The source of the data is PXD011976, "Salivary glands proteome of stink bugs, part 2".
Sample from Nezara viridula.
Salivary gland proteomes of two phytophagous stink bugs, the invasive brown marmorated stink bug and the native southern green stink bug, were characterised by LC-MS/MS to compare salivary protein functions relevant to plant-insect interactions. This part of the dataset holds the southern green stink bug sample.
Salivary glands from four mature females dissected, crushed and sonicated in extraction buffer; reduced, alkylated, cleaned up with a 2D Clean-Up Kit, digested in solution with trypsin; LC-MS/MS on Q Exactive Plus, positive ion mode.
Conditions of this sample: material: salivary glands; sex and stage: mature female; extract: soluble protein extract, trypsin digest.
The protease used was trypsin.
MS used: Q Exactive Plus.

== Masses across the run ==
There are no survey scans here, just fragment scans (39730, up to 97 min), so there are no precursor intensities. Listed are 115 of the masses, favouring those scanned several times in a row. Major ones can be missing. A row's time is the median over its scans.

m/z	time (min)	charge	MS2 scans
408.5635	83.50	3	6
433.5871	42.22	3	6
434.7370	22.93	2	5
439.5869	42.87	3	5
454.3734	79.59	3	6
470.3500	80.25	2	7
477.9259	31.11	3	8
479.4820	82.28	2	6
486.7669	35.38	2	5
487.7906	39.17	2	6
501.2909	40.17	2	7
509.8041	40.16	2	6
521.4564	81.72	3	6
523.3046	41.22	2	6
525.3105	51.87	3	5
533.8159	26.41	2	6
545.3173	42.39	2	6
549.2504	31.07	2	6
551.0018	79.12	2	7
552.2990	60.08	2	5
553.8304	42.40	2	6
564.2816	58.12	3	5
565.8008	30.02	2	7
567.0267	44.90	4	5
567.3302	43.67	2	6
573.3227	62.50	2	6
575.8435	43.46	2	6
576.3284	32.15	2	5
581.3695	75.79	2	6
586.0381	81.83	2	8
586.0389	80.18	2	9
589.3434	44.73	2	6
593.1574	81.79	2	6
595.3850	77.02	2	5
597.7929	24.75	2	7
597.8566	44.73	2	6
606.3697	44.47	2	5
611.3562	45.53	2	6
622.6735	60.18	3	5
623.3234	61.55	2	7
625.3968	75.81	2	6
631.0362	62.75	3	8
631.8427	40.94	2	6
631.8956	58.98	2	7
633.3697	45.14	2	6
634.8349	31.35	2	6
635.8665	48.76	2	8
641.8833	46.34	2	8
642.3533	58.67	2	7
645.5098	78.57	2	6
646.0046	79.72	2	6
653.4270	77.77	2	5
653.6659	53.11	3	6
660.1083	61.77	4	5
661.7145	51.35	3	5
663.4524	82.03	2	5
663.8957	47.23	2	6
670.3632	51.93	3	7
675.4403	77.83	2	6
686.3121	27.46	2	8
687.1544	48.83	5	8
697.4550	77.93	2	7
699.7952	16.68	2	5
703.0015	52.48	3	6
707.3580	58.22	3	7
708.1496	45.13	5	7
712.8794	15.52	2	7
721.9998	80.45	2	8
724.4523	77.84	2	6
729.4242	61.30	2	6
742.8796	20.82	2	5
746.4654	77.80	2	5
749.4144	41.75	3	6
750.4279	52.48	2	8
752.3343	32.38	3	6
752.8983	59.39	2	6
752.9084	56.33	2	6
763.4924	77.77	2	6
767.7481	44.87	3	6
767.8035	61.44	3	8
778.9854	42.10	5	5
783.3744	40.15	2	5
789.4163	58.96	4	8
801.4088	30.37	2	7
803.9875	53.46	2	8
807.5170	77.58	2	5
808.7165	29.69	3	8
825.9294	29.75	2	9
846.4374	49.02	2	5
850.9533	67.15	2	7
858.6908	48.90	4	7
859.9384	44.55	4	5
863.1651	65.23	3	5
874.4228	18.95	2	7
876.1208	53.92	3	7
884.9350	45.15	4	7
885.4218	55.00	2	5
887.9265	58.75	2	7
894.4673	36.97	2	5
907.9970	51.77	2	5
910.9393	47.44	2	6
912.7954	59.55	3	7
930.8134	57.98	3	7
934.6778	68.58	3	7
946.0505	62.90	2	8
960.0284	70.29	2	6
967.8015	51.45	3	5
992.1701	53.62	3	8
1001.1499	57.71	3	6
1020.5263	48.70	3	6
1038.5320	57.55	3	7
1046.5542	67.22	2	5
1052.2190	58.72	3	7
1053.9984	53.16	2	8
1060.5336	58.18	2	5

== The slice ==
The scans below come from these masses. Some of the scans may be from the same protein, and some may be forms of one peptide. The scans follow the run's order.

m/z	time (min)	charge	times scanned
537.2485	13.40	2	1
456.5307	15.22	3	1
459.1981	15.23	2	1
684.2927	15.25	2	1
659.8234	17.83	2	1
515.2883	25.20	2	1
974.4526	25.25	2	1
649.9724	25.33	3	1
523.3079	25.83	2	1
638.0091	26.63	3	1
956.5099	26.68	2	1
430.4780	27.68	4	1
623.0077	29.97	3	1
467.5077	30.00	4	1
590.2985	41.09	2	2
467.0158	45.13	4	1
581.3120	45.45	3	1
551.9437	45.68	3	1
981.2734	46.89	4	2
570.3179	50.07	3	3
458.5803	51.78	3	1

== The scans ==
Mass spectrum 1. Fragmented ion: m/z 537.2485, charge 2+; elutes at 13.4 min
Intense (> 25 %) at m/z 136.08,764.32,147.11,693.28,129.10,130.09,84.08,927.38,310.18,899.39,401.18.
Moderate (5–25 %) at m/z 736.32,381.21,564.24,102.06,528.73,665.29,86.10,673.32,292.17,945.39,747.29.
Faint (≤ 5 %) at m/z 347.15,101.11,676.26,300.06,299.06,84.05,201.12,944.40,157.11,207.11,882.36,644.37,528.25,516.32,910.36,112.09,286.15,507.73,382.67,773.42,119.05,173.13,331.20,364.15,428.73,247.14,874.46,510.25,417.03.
Assignments: y1 +K 147.11, y2 +Y 310.18, y3 +A 381.21, y4 +E 510.25, y5 +Y 673.32, b2 +RE 286.15, b3 +D 401.18, b4 +Y 564.24, b5 +E 693.28, b5++ 347.15, b6 +A 764.32, b6++ 382.67, b7 +Y 927.38, y1-H2O 129.10, y1-NH3 130.09, y2-H2O 292.17, b5-NH3 676.26, b6-NH3 747.29, b7-NH3 910.36, a5 665.29, a6 736.32, a7 899.39, parent-H2O++ 528.25, parent-NH3++ 528.73, YEA internal 364.15, Imm-E-H2O 84.05, Imm-K-NH3 84.08, Imm-K 101.11, Imm-E 102.06, Imm-R-NH3 112.09, Imm-Y 136.08
First choice: REDYEAYK [99%]

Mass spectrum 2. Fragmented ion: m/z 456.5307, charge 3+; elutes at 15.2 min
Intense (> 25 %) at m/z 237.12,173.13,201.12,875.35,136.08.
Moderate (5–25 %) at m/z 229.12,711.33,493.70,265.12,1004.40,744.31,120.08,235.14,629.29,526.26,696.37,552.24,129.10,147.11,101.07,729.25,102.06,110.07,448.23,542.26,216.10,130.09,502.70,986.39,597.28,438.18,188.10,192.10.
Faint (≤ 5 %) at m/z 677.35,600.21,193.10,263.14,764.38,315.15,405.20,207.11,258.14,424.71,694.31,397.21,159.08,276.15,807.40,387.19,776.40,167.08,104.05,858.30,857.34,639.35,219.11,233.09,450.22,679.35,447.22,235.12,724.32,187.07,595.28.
Assignments: y1 +K 147.11, y2 +E 276.15, y3 +E 405.20, y4 +H 542.26, y5 +S 629.29, y5++ 315.15, y6 +D 744.31, y7 +M 875.35, y7++ 438.18, y8 +E 1004.40, y8++ 502.70, y9++ +V 552.24, b2 +TY 265.12, y1-H2O 129.10, y1-NH3 130.09, y2-H2O 258.14, y3-H2O 387.19, y7-H2O 857.34, y8-H2O 986.39, y8-H2O++ 493.70, a2 237.12, VE-CO internal 201.12, VE internal 229.12, YV-CO internal 235.14, YV internal 263.14, Imm-E 102.06, Imm-M 104.05, Imm-H 110.07, Imm-Y 136.08
First choice: TYVEMDSHEEK [99%]

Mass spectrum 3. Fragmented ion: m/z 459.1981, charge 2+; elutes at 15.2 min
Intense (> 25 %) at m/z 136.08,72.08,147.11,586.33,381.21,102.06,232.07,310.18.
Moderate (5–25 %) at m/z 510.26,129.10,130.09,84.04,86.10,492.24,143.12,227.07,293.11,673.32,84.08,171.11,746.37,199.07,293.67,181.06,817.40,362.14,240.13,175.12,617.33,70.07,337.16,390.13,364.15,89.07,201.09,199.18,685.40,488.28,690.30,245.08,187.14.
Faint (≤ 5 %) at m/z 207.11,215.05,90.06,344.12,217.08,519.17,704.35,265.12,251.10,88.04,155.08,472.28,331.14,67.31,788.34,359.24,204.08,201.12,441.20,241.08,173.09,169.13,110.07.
Against scan 1, the neutral mass is about 156.10 Da lighter. Shared peaks include that scan's y1, y2, y3, y4 and y5. Shifted by that mass: scan 1's b3 to 245.08 (b2 here).
Assignments: y1 +K 147.11, y2 +Y 310.18, y3 +A 381.21, y4 +E 510.26, y5 +Y 673.32, y5++ 337.16, y6 +D 788.34, b2 +ED 245.08, y1-H2O 129.10, y1-NH3 130.09, y4-H2O 492.24, b2-H2O 227.07, b3-H2O 390.13, b4-H2O 519.17, a1 102.06, a2 217.08, EA-CO internal 173.09, EA internal 201.09, YE-CO internal 265.12, YE internal 293.11, YEA internal 364.15, Imm-E-H2O 84.04, Imm-K-NH3 84.08, Imm-D 88.04, Imm-Y 136.08
First choice: EDYEAYK [99%]

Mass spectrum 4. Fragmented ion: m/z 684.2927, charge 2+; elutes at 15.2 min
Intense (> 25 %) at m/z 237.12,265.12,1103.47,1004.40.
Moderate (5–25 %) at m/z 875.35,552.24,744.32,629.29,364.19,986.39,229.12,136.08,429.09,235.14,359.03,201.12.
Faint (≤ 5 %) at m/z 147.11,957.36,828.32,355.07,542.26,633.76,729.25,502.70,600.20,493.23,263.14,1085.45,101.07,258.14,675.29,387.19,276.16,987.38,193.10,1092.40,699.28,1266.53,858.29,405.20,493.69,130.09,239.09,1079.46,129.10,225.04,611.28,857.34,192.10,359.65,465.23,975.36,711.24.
The same neutral mass as scan 2, at another charge and at about the same time. Recurring here: that scan's y3, y4, y5, y6, y7, y8, y8++ and y9++.
Assignments: y1 +K 147.11, y2 +E 276.16, y3 +E 405.20, y4 +H 542.26, y5 +S 629.29, y6 +D 744.32, y7 +M 875.35, y8 +E 1004.40, y8++ 502.70, y9 +V 1103.47, y9++ 552.24, y10 +Y 1266.53, y10++ 633.76, b2 +TY 265.12, b3 +V 364.19, b4 +E 493.23, y1-H2O 129.10, y1-NH3 130.09, y2-H2O 258.14, y3-H2O 387.19, y5-H2O 611.28, y7-H2O 857.34, y8-H2O 986.39, y8-H2O++ 493.69, y9-H2O 1085.45, a2 237.12, parent-H2O++ 675.29, VE-CO internal 201.12, VE internal 229.12, YV-CO internal 235.14, YV internal 263.14, Imm-Y 136.08
First choice: TYVEMDSHEEK [99%]

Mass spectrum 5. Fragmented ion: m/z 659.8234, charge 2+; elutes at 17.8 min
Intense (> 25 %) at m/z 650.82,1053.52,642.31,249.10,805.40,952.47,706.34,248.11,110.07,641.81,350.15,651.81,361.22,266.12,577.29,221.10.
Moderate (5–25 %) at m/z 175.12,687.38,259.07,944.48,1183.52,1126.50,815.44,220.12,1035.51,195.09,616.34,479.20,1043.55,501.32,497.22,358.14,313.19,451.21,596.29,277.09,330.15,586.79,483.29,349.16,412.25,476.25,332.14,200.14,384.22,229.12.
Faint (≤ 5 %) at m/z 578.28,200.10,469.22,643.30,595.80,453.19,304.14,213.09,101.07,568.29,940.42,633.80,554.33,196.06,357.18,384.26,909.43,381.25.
Assignments: y1 +R 175.12, y3 +SV 361.22, y4 +D 476.25, y5 +T 577.29, y6 +E 706.34, y7 +V 805.40, y8 +F 952.47, y9 +T 1053.52, y10++ +H 595.80, b2 +QH 266.12, y9-H2O 1035.51, y10-H2O++ 586.79, b2-H2O 248.11, b2-NH3 249.10, b3-H2O 349.16, b3-NH3 350.15, b4-NH3 497.22, b5-NH3 596.29, b8-H2O 940.42, a1 101.07, parent-H2O++ 650.82, VE internal 229.12, Imm-H 110.07
First choice: QHTFVETDSVR [99%]

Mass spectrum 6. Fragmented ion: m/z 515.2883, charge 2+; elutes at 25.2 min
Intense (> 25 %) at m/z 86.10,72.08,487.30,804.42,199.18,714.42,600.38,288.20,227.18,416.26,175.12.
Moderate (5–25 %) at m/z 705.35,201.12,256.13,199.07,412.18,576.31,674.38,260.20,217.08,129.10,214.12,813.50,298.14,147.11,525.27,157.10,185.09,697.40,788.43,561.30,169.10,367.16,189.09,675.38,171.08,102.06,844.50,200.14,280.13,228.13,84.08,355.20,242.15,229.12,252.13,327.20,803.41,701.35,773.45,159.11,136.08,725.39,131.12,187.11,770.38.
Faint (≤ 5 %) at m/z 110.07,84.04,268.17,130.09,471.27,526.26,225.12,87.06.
Assignments: y1 +R 175.12, y2 +I 288.20, y3 +Q 416.26, y4 +A 487.30, y5 +L 600.38, y6 +N 714.42, y7 +V 813.50, b2 +ES 217.08, y6-NH3 697.40, b2-H2O 199.07, b3-H2O 298.14, b4-H2O 412.18, b5-H2O 525.27, a1 102.06, a2 189.09, SV-CO internal 159.11, SV-H2O internal 169.10, SV internal 187.11, NL-CO internal 200.14, VN internal 214.12, NL internal 228.13, QI internal 242.15, VNL internal 327.20, Imm-V 72.08, Imm-E-H2O 84.04, Imm-L/I 86.10, Imm-N 87.06
First choice: ESVNLAQIR [99%]

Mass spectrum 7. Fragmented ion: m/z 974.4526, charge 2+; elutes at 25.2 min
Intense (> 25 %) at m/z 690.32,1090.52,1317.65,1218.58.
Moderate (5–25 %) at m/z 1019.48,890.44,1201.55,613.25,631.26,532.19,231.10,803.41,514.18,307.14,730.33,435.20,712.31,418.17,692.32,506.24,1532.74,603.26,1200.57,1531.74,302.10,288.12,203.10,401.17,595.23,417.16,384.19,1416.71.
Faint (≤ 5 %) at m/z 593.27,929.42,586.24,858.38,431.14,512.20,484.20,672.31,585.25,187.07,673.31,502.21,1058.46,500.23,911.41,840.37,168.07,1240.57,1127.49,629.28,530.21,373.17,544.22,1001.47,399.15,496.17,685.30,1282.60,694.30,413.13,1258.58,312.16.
Assignments: y2 +C[Carbamidomethyl]K 307.14, y3 +Q 435.20, y4 +A 506.24, y5 +S 593.27, y6 +P 690.32, y7 +L 803.41, y8 +S 890.44, y9 +E 1019.48, y10 +A 1090.52, y11 +Q 1218.58, y12 +V 1317.65, y13 +V 1416.71, y14 +D 1531.74, b2 +TE 231.10, b3 +G 288.12, b4 +E 417.16, b5 +D 532.19, b6 +V 631.26, b7 +V 730.33, b8 +Q 858.38, b9 +A 929.42, b10 +E 1058.46, b12 +SL 1258.58, y3-NH3 418.17, y6-H2O 672.31, y9-H2O 1001.47, y11-H2O 1200.57, y11-NH3 1201.55, b4-H2O 399.15, b5-H2O 514.18, b6-H2O 613.25, b7-H2O 712.31, b8-H2O 840.37, b9-H2O 911.41, b11-H2O 1127.49, b12-H2O 1240.57, a2 203.10, a6 603.26, EG internal 187.07, GED internal 302.10, PSAQ internal 384.19, GEDV internal 401.17, EGED internal 431.14, PSAQC[Carbamidomethyl] internal 544.22, y14 13C 1532.74
First choice: TEGEDVVQAESLPSAQC[Carbamidomethyl]K [99%]

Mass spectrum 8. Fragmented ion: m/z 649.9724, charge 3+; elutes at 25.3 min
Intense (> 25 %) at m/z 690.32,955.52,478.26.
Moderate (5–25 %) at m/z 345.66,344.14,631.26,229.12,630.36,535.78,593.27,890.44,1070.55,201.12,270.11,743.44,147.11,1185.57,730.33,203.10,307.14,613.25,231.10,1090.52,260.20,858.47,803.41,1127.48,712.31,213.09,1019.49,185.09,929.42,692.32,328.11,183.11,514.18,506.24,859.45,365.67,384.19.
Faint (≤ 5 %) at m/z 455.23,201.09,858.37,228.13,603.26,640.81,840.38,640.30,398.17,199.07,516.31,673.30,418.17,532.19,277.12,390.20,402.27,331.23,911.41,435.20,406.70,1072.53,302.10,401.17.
The same neutral mass as scan 7, at another charge and at about the same time. The peaks in common include scan 7's y3, y4, y5, y6, y7, y8, y9 and y10.
Assignments: y1 +K 147.11, y2 +C[Carbamidomethyl] 307.14, y3 +Q 435.20, y4 +A 506.24, y5 +S 593.27, y6 +P 690.32, y6++ 345.66, y7 +L 803.41, y8 +S 890.44, y9 +E 1019.49, y10 +A 1090.52, b2 +TE 231.10, b5 +GED 532.19, b6 +V 631.26, b7 +V 730.33, b9 +QA 929.42, y3-NH3 418.17, y6-NH3 673.30, b2-H2O 213.09, b3-H2O 270.11, b5-H2O 514.18, b6-H2O 613.25, b7-H2O 712.31, b8-H2O 840.38, b9-H2O 911.41, b11-H2O 1127.48, a2 203.10, a6 603.26, SL-H2O internal 183.11, PS internal 185.09, AE internal 201.09, SL internal 201.12, VQ internal 228.13, GED internal 302.10, PSAQ internal 384.19, GEDV internal 401.17
First choice: TEGEDVVQAESLPSAQC[Carbamidomethyl]K [99%]
Probably mixed in: LDDPDLNNAALK, charge 2, m/z 649.83; its peaks: b2 229.12, y2 260.20, y3 331.23, b3 344.14, y4 402.27, y5 516.31, y6 630.36, y7 743.44, y8 858.47, y9 955.52, y10 1070.55, y11 1185.57

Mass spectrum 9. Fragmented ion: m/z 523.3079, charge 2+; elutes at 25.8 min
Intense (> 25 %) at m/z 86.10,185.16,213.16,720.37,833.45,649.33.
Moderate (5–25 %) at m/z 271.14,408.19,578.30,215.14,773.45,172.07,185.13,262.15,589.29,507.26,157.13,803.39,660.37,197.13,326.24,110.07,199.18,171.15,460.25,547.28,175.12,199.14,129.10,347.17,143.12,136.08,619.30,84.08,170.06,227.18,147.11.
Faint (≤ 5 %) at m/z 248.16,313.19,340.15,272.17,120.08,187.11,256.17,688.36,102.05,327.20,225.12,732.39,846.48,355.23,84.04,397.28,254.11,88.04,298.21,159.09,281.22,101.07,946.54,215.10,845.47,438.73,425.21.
Assignments: y1 +K 147.11, y2 +T 248.16, y3 +C[Carbamidomethyl] 408.19, y4 +V 507.26, y5 +A 578.30, y6 +A 649.33, y7 +A 720.37, y8 +I 833.45, y9 +L 946.54, b2 +VL 213.16, b3 +I 326.24, b4 +A 397.28, y1-H2O 129.10, a2 185.16, IA-CO internal 157.13, IA internal 185.13, LI-CO internal 199.18, LI internal 227.18, IAA internal 256.17, LIA internal 298.21, AAAV internal 313.19, IAAA internal 327.20, Imm-K-NH3 84.08, Imm-L/I 86.10
First choice: VLIAAAVC[Carbamidomethyl]TK [99%]

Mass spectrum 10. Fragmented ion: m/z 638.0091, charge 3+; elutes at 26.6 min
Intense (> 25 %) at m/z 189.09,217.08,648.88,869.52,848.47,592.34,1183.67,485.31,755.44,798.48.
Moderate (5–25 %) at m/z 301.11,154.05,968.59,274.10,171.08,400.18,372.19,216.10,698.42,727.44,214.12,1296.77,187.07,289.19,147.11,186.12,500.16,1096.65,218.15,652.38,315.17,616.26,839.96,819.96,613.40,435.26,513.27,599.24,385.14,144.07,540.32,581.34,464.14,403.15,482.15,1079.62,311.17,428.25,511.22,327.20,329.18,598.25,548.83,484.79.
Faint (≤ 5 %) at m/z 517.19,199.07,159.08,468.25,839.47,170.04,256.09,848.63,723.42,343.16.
Assignments: y1 +K 147.11, y2 +A 218.15, y3 +A 289.19, y5 +PV 485.31, y6 +K 613.40, y7 +N 727.44, y8 +A 798.48, y9 +A 869.52, y9++ 435.26, y10 +V 968.59, y10++ 484.79, y11 +Q 1096.65, y11++ 548.83, y12 +S 1183.67, y12++ 592.34, y13 +I 1296.77, y13++ 648.88, y14++ +V 698.42, y15++ +N 755.44, y16++ +E 819.96, y17++ +G 848.47, b2 +SE 217.08, b3 +G 274.10, b4 +E 403.15, b5 +N 517.19, b6 +V 616.26, y11-NH3 1079.62, y11-NH3++ 540.32, y17-H2O++ 839.47, y17-NH3++ 839.96, b2-H2O 199.07, b3-H2O 256.09, b4-H2O 385.14, b5-NH3 500.16, b6-H2O 598.25, b6-NH3 599.24, a2 189.09, EG-CO internal 159.08, NV-CO internal 186.12, EG internal 187.07, NV internal 214.12, SQ internal 216.10, GEN internal 301.11, ISQ-H2O internal 311.17, SQV internal 315.17, NVI internal 327.20, ISQ internal 329.18, ENV internal 343.16, GENV internal 400.18, VISQ internal 428.25
First choice: SEGENVISQVAANKPVAAK [99%]

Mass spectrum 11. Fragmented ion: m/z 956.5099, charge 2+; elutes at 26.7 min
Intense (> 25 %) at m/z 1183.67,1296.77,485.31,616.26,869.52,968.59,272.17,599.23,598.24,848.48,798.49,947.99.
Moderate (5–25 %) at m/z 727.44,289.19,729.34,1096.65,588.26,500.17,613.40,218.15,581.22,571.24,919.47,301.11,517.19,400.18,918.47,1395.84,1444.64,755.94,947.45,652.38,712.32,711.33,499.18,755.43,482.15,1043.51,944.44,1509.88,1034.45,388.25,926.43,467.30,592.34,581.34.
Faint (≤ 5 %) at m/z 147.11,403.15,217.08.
The same neutral mass as scan 10, at another charge and at about the same time. The peaks in common include that scan's y9, y10, y11, y12, y12++, y13, y15++ and y17++.
Assignments: y1 +K 147.11, y2 +A 218.15, y3 +A 289.19, y4 +V 388.25, y5 +P 485.31, y6 +K 613.40, y7 +N 727.44, y8 +A 798.49, y9 +A 869.52, y10 +V 968.59, y11 +Q 1096.65, y12 +S 1183.67, y12++ 592.34, y13 +I 1296.77, y14 +V 1395.84, y15 +N 1509.88, y15++ 755.43, y17++ +GE 848.48, b2 +SE 217.08, b4 +GE 403.15, b5 +N 517.19, b6 +V 616.26, b7 +I 729.34, b9 +SQ 944.44, b10 +V 1043.51, b5-H2O 499.18, b5-NH3 500.17, b6-H2O 598.24, b6-NH3 599.23, b7-H2O 711.33, b7-NH3 712.32, b9-H2O 926.43, a6 588.26, parent-NH3++ 947.99, GEN internal 301.11, GENV internal 400.18, y15++ 13C 755.94
First choice: SEGENVISQVAANKPVAAK [99%]

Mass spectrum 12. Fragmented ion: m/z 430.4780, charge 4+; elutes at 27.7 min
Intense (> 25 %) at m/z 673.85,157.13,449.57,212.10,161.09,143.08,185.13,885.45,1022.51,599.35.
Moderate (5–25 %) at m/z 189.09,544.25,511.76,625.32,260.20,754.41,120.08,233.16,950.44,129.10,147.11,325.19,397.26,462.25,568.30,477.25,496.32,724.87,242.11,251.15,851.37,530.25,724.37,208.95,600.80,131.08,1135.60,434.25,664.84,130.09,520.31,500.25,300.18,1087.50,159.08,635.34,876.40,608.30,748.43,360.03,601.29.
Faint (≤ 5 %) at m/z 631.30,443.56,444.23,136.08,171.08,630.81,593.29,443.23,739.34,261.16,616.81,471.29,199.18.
Assignments: y1 +K 147.11, y2 +L 260.20, y3 +H 397.26, y4 +V 496.32, y6 +EE 754.41, y7 +M 885.45, y7++ 443.23, y8 +H 1022.51, y8++ 511.76, y9 +I 1135.60, y9++ 568.30, y10++ +N 625.32, y11++ +P 673.85, y11+++ 449.57, y12++ +T 724.37, b2 +LA 185.13, y1-H2O 129.10, y1-NH3 130.09, y10-NH3++ 616.81, y11-H2O++ 664.84, a2 157.13, AS-CO internal 131.08, AS internal 159.08, ST-CO internal 161.09, ST-H2O internal 171.08, ST internal 189.09, PN internal 212.10, IH internal 251.15, PNI internal 325.19, PNIH internal 462.25, PNIHM internal 593.29, y12++ 13C 724.87
First choice: LASTPNIHMEEVHLK [99%]

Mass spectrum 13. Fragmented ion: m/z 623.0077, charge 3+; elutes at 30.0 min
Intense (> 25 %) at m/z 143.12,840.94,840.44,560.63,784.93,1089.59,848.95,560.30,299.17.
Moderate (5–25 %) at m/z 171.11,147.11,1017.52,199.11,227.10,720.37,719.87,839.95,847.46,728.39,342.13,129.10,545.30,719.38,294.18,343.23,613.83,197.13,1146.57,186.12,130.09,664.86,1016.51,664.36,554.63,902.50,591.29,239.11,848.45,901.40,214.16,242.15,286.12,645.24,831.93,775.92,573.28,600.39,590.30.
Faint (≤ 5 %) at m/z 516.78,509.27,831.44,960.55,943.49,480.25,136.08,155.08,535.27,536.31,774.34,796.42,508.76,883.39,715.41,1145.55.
Assignments: y1 +K 147.11, y2 +F 294.18, y4 +EL 536.31, y9 1089.59, y9++ 545.30, y10++ +H 613.83, y11++ +T 664.36, y12++ +Q 728.39, y13++ +L 784.93, y14++ +Q 848.95, b2 +GI 171.11, b3 +Q 299.17, y1-H2O 129.10, y1-NH3 130.09, y12-H2O++ 719.38, y12-NH3++ 719.87, y13-H2O++ 775.92, y14-H2O++ 839.95, y14-NH3++ 840.44, a2 143.12, IQ-CO internal 214.16, TH internal 239.11, IQ internal 242.15, y11++ 13C 664.86, y12-NH3++ 13C 720.37, y14-NH3++ 13C 840.94
First choice: GIQLQTHPNVDKELFK [99%]

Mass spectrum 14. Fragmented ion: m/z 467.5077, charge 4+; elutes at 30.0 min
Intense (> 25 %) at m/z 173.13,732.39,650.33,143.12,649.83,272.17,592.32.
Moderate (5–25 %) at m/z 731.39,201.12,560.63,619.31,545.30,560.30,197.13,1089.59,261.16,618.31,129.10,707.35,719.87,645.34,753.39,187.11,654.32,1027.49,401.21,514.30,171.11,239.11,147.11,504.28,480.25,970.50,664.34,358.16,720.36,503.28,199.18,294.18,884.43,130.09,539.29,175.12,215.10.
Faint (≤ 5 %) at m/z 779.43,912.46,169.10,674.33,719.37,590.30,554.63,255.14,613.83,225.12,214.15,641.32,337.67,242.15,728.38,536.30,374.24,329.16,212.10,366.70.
Same neutral mass as scan 13, at another charge and at about the same time. Recurring here: scan 13's b2, y1, y2, y4, y9, y9++, y10++ and y12++.
Assignments: y1 +K 147.11, y2 +F 294.18, y4 +EL 536.30, y6 +DK 779.43, y9 +PNV 1089.59, y9++ 545.30, y10++ +H 613.83, y12++ +QT 728.38, b2 +GI 171.11, y1-H2O 129.10, y1-NH3 130.09, y12-H2O++ 719.37, y12-NH3++ 719.87, a2 143.12
First choice: GIQLQTHPNVDKELFK [99%]

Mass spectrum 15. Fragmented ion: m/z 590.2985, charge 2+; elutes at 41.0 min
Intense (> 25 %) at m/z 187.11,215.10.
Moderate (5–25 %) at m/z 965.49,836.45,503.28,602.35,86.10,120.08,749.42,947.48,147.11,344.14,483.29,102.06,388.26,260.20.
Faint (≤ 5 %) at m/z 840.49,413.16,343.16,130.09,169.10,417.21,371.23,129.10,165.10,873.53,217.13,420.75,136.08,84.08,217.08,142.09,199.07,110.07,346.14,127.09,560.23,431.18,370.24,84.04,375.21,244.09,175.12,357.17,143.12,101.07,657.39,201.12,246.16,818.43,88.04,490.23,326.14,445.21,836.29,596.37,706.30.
Assignments: y1 +K 147.11, y2 +L 260.20, y3 +Q 388.26, y4 +D 503.28, y5 +V 602.35, y6 +F 749.42, y6++ 375.21, y7 +S 836.45, y8 +E 965.49, b2 +DV 215.10, b3 +E 344.14, b4 +S 431.18, y1-H2O 129.10, y1-NH3 130.09, y3-H2O 370.24, y3-NH3 371.23, y8-H2O 947.48, b3-H2O 326.14, b4-H2O 413.16, b5-H2O 560.23, a1 88.04, a2 187.11, ES-H2O internal 199.07, ES internal 217.08, DQ internal 244.09, VDQ internal 343.16, DQL internal 357.17, FVDQ internal 490.23, Imm-E-H2O 84.04, Imm-K-NH3 84.08, Imm-L/I 86.10, Imm-Q 101.07, Imm-E 102.06, Imm-F 120.08
First choice: DVESFVDQLK [99%]

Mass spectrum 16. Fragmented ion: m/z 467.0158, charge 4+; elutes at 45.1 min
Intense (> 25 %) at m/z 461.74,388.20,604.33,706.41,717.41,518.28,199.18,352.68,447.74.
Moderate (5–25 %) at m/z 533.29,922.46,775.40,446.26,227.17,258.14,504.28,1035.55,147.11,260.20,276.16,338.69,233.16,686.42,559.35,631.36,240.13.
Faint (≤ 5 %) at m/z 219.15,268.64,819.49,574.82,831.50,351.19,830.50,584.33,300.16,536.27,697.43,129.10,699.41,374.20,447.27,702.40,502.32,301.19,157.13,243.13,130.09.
Assignments: y1 +K 147.11, y2 +E 276.16, y4 +GL 446.26, y5 +S 533.29, y6 +A 604.33, y7 +L 717.41, y8 +I 830.50, b3 +RGH 351.19, b5 +QG 536.27, b5++ 268.64, b7++ +PA 352.68, b8 +A 775.40, b8++ 388.20, b9 +F 922.46, b9++ 461.74, b10 +L 1035.55, b10++ 518.28, b11++ +I 574.82, b12++ +L 631.36, y1-H2O 129.10, y1-NH3 130.09, y2-H2O 258.14, y7-H2O 699.41, LI-CO internal 199.18, LI internal 227.17, PAA internal 240.13, LE internal 243.13, GLE internal 300.16
First choice: RGHQGPAAFLILASGLEK [99%]

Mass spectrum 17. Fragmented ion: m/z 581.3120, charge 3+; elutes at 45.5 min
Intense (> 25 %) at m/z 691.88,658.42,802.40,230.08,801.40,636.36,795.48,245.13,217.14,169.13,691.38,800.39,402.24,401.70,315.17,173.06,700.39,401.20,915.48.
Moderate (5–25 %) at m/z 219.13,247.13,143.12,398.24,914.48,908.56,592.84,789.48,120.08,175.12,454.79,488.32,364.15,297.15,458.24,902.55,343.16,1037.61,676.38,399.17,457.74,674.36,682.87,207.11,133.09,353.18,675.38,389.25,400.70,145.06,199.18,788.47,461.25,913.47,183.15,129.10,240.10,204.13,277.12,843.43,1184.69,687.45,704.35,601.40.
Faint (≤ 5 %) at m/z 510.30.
Assignments: y1 +R 175.12, y3 +TL 389.25, y4 +V 488.32, y5 +L 601.40, y6 +G 658.42, y7 +H 795.48, y7++ 398.24, y8 +L 908.56, y8++ 454.79, y9 +E 1037.61, y10++ +F 592.84, y11++ +S 636.36, y12++ +Q 700.39, b2 +DG 173.06, b3 +G 230.08, b4 +I 343.16, y9-H2O++ 510.30, y12-H2O++ 691.38, y12-NH3++ 691.88, a2 145.06, a4 315.17, FE internal 277.12, SFE internal 364.15, Imm-F 120.08
First choice: DGGIQSFELHGLVTLR [99%]

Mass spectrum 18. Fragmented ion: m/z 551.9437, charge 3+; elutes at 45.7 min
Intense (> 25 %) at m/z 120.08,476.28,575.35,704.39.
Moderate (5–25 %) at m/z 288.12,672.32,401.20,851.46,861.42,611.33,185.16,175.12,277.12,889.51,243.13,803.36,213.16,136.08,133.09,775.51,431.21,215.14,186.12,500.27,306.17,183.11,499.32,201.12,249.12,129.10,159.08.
Assignments: y1 +R 175.12, y4 +STI 476.28, y5 +V 575.35, y6 +E 704.39, y7 +F 851.46, b2 +TG 159.08, b3 +E 288.12, b4 +I 401.20, b5 +V 500.27, b7 +GD 672.32, b8 +M 803.36, y3-H2O++ 186.12, IV-CO internal 185.16, IV internal 213.16, TI internal 215.14, EI internal 243.13, FE-CO internal 249.12, FE internal 277.12, Imm-F 120.08
First choice: TGEIVGDMFEVSTIR [99%]

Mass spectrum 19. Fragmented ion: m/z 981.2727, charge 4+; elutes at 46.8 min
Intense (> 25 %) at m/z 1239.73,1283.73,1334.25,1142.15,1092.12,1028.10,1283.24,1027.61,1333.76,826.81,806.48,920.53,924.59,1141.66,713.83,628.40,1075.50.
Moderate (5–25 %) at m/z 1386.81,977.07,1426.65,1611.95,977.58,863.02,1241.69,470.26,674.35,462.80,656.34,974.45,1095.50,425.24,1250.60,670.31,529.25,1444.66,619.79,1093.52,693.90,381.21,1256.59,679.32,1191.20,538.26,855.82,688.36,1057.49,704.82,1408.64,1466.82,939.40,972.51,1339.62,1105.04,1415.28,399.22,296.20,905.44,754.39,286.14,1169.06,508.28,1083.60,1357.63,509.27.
Assignments: y6 628.40, y9 +PAK 924.59, y9++ 462.80, y13 1386.81, y13++ 693.90, y15 +PK 1611.95, y15++ 806.48, y16++ +L 863.02, y17++ +D 920.53, y18++ +I 977.07, y19++ +T 1027.61, y20++ +E 1092.12, y21++ +V 1141.66, y22++ +V 1191.20, y23++ +P 1239.73, y23+++ 826.81, y24++ +S 1283.24, y24+++ 855.82, y25++ +T 1333.76, y26++ +Y 1415.28, b3 +TPS 286.14, b4 +I 399.22, b5 +A 470.26, b7 +GF 674.35, b10 +GSS 905.44, b12 +ST 1093.52, b13 +Y 1256.59, b14 +T 1357.63, b15 +S 1444.66, y20-NH3++ 1083.60, b4-H2O 381.21, b6-H2O 509.27, b7-H2O 656.34, b11-H2O 974.45, b12-H2O 1075.50, b14-H2O 1339.62, b15-H2O 1426.65, PVV internal 296.20, PVVE internal 425.24, y21++ 13C 1142.15, y25++ 13C 1334.25
First choice: TPSIAGFGSSSTYTSPVVETIDLPKPTYTPAKPVLTAK [98%]

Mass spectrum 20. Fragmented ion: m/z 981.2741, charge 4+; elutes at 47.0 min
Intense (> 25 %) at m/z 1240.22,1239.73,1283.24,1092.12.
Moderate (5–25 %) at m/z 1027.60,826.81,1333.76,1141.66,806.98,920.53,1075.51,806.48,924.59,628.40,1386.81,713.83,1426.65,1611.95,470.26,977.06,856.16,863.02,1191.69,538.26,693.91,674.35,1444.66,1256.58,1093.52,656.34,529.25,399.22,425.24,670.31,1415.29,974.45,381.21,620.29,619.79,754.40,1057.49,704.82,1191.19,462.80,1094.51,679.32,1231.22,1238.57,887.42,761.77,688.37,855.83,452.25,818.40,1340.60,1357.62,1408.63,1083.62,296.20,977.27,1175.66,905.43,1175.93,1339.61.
Same precursor as scan 19 and at about the same time. Recurring here: scan 19's y21++, y22++, y23++, y23+++, y24++, y24+++, y25++ and y26++.
Assignments: y6 628.40, y9 +PAK 924.59, y9++ 462.80, y13 1386.81, y13++ 693.91, y15 +PK 1611.95, y15++ 806.48, y16++ +L 863.02, y17++ +D 920.53, y19++ +TI 1027.60, y20++ +E 1092.12, y21++ +V 1141.66, y22++ +V 1191.19, y23++ +P 1239.73, y23+++ 826.81, y24++ +S 1283.24, y24+++ 855.83, y25++ +T 1333.76, y26++ +Y 1415.29, b4 399.22, b5 +A 470.26, b7 +GF 674.35, b9 +GS 818.40, b10 +S 905.43, b12 +ST 1093.52, b13 +Y 1256.58, b14 +T 1357.62, b15 +S 1444.66, y20-NH3++ 1083.62, y23-NH3++ 1231.22, b4-H2O 381.21, b5-H2O 452.25, b7-H2O 656.34, b10-H2O 887.42, b11-H2O 974.45, b12-H2O 1075.51, b13-H2O 1238.57, b14-H2O 1339.61, b15-H2O 1426.65, PVV internal 296.20, PVVE internal 425.24, PKPTYT internal 688.37, y15++ 13C 806.98, y24+++ 13C 856.16, y22++ 13C 1191.69
First choice: TPSIAGFGSSSTYTSPVVETIDLPKPTYTPAKPVLTAK [95%]

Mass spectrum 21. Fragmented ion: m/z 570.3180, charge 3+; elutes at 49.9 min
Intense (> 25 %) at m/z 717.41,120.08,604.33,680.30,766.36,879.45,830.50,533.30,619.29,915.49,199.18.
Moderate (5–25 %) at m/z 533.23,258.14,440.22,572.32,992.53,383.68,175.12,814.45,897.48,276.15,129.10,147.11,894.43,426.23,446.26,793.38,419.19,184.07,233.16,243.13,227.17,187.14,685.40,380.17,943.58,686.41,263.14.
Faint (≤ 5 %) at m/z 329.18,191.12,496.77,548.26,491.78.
Against scan 16, this peptide measures about 156.10 Da lighter. Shared peaks include that scan's y1, y2, y4, y6, y7 and y8. Moved by the same mass, divided by the ion's charge: scan 16's b5 to 380.17 (b4 here), b8 to 619.29 (b7 here), b9 to 766.36 (b8 here), b9++ to 383.68 (b8++ here), b10 to 879.45 (b9 here).
Assignments: y1 +K 147.11, y2 +E 276.15, y4 +GL 446.26, y6 +AS 604.33, y7 +L 717.41, y8 +I 830.50, y9 +L 943.58, b4 380.17, b6 +PA 548.26, b7 +A 619.29, b8 +F 766.36, b8++ 383.68, b9 +L 879.45, b9++ 440.22, b10 +I 992.53, b10++ 496.77, y1-H2O 129.10, y2-H2O 258.14, LI-CO internal 199.18, LI internal 227.17, LE internal 243.13, LASG internal 329.18, Imm-F 120.08
First choice: GHQGPAAFLILASGLEK [99%]

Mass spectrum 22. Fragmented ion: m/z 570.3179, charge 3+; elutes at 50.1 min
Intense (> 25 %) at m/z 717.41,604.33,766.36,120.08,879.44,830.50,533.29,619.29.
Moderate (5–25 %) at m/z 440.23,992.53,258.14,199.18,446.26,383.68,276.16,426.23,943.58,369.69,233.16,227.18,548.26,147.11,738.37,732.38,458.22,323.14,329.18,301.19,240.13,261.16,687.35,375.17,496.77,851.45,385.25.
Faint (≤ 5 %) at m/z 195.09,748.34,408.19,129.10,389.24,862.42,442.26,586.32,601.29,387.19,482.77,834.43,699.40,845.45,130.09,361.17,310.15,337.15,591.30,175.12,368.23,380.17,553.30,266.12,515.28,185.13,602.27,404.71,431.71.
Same precursor as scan 21 and at about the same time. Recurring here: that scan's b10++, y1, y2, y4, y6, y7, y8 and y9.
Assignments: y1 +K 147.11, y2 +E 276.16, y3 +L 389.24, y4 +G 446.26, y5 +S 533.29, y6 +A 604.33, y7 +L 717.41, y8 +I 830.50, y9 +L 943.58, b2 +GH 195.09, b3 +Q 323.14, b4 +G 380.17, b6 +PA 548.26, b7 +A 619.29, b7++ 310.15, b8 +F 766.36, b8++ 383.68, b9 +L 879.44, b9++ 440.23, b10 +I 992.53, b10++ 496.77, y1-H2O 129.10, y1-NH3 130.09, y2-H2O 258.14, y5-H2O 515.28, y6-H2O 586.32, y7-H2O 699.40, b6-NH3++ 266.12, b7-H2O 601.29, b7-NH3 602.27, b8-H2O 748.34, b8-NH3++ 375.17, b9-NH3 862.42, b9-NH3++ 431.71, a7 591.30, a8 738.37, a9 851.45, LA internal 185.13, LI-CO internal 199.18, LI internal 227.18, FL-CO internal 233.16, PAA internal 240.13, FL internal 261.16, LASG internal 329.18, SGLE internal 387.19, Imm-F 120.08
First choice: GHQGPAAFLILASGLEK [99%]

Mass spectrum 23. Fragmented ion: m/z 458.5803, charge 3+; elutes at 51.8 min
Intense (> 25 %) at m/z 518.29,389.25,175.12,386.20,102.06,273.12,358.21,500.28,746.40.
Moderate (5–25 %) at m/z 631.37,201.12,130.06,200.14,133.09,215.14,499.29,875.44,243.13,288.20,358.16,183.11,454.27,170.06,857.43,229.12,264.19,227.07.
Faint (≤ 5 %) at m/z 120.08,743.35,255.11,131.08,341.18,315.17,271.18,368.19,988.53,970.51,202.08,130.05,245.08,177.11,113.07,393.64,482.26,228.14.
Assignments: y1 +R 175.12, y2 +L 288.20, y3 +T 389.25, y4 +E 518.29, y5 +L 631.37, y6 +D 746.40, y7 +E 875.44, y8 +L 988.53, b3 +ASN 273.12, b4 +I 386.20, b5 +L 499.29, b7 +ED 743.35, y2-NH3 271.18, y4-H2O 500.28, y7-H2O 857.43, y8-H2O 970.51, b3-H2O 255.11, b4-H2O 368.19, b5-NH3 482.26, a2 131.08, a4 358.21, NI-CO internal 200.14, DL-CO internal 201.12, SN internal 202.08, TL internal 215.14, ED-H2O internal 227.07, NI internal 228.14, DL internal 229.12, LE internal 243.13, ED internal 245.08, SNI internal 315.17, Imm-E 102.06
First choice: ASNILEDLETLR [99%]

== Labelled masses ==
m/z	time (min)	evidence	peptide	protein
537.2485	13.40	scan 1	REDYEAYK	Cytosol aminopeptidase domain-containing protein (A0A9P0H0V7)
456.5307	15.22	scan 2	TYVEMDSHEEK	Coatomer subunit delta (A0A9P0MI55)
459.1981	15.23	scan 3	EDYEAYK	Cytosol aminopeptidase domain-containing protein (A0A9P0H0V7)
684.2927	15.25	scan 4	TYVEMDSHEEK	Coatomer subunit delta (A0A9P0MI55)
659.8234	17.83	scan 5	QHTFVETDSVR	Coatomer subunit delta (A0A9P0MI55)
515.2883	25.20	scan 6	ESVNLAQIR	Coatomer subunit delta (A0A9P0MI55)
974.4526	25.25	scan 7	TEGEDVVQAESLPSAQC[Carbamidomethyl]K	Cytosol aminopeptidase domain-containing protein (A0A9P0H0V7)
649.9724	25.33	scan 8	TEGEDVVQAESLPSAQC[Carbamidomethyl]K	Cytosol aminopeptidase domain-containing protein (A0A9P0H0V7)
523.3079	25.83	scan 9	VLIAAAVC[Carbamidomethyl]TK	Coatomer subunit delta (A0A9P0MI55)
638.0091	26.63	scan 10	SEGENVISQVAANKPVAAK	Coatomer subunit delta (A0A9P0MI55)
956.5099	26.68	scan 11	SEGENVISQVAANKPVAAK	Coatomer subunit delta (A0A9P0MI55)
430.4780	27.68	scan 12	LASTPNIHMEEVHLK	Coatomer subunit delta (A0A9P0MI55)
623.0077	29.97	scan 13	GIQLQTHPNVDKELFK	Coatomer subunit delta (A0A9P0MI55)
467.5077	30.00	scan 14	GIQLQTHPNVDKELFK	Coatomer subunit delta (A0A9P0MI55)
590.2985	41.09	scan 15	DVESFVDQLK	Coatomer subunit delta (A0A9P0MI55)
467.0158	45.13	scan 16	RGHQGPAAFLILASGLEK	Cytosol aminopeptidase domain-containing protein (A0A9P0H0V7)
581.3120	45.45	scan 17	DGGIQSFELHGLVTLR	Coatomer subunit delta (A0A9P0MI55)
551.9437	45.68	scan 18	TGEIVGDMFEVSTIR	Cytosol aminopeptidase domain-containing protein (A0A9P0H0V7)
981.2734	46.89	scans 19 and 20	TPSIAGFGSSSTYTSPVVETIDLPKPTYTPAKPVLTAK	Coatomer subunit delta (A0A9P0MI55)
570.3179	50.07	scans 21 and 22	GHQGPAAFLILASGLEK	Cytosol aminopeptidase domain-containing protein (A0A9P0H0V7)
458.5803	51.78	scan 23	ASNILEDLETLR	Coatomer subunit delta (A0A9P0MI55)

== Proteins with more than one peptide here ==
- Scans 1, 3, 7, 8, 16, 18, 21 and 22: 6 peptides of Cytosol aminopeptidase domain-containing protein (NEZAVI_LOCUS5219, A0A9P0H0V7). These scans cover residues 409-431 and 434-469 of its 514 residues.
- Scans 2, 4, 5, 6, 9, 10, 11, 12, 13, 14, 15, 17, 19, 20 and 23: 11 peptides of Coatomer subunit delta (NEZAVI_LOCUS6354, A0A9P0MI55). These scans cover residues 2-11, 45-55, 73-84, 123-142, 180-217, 227-270, 282-297 and 317-332 of its 505 residues.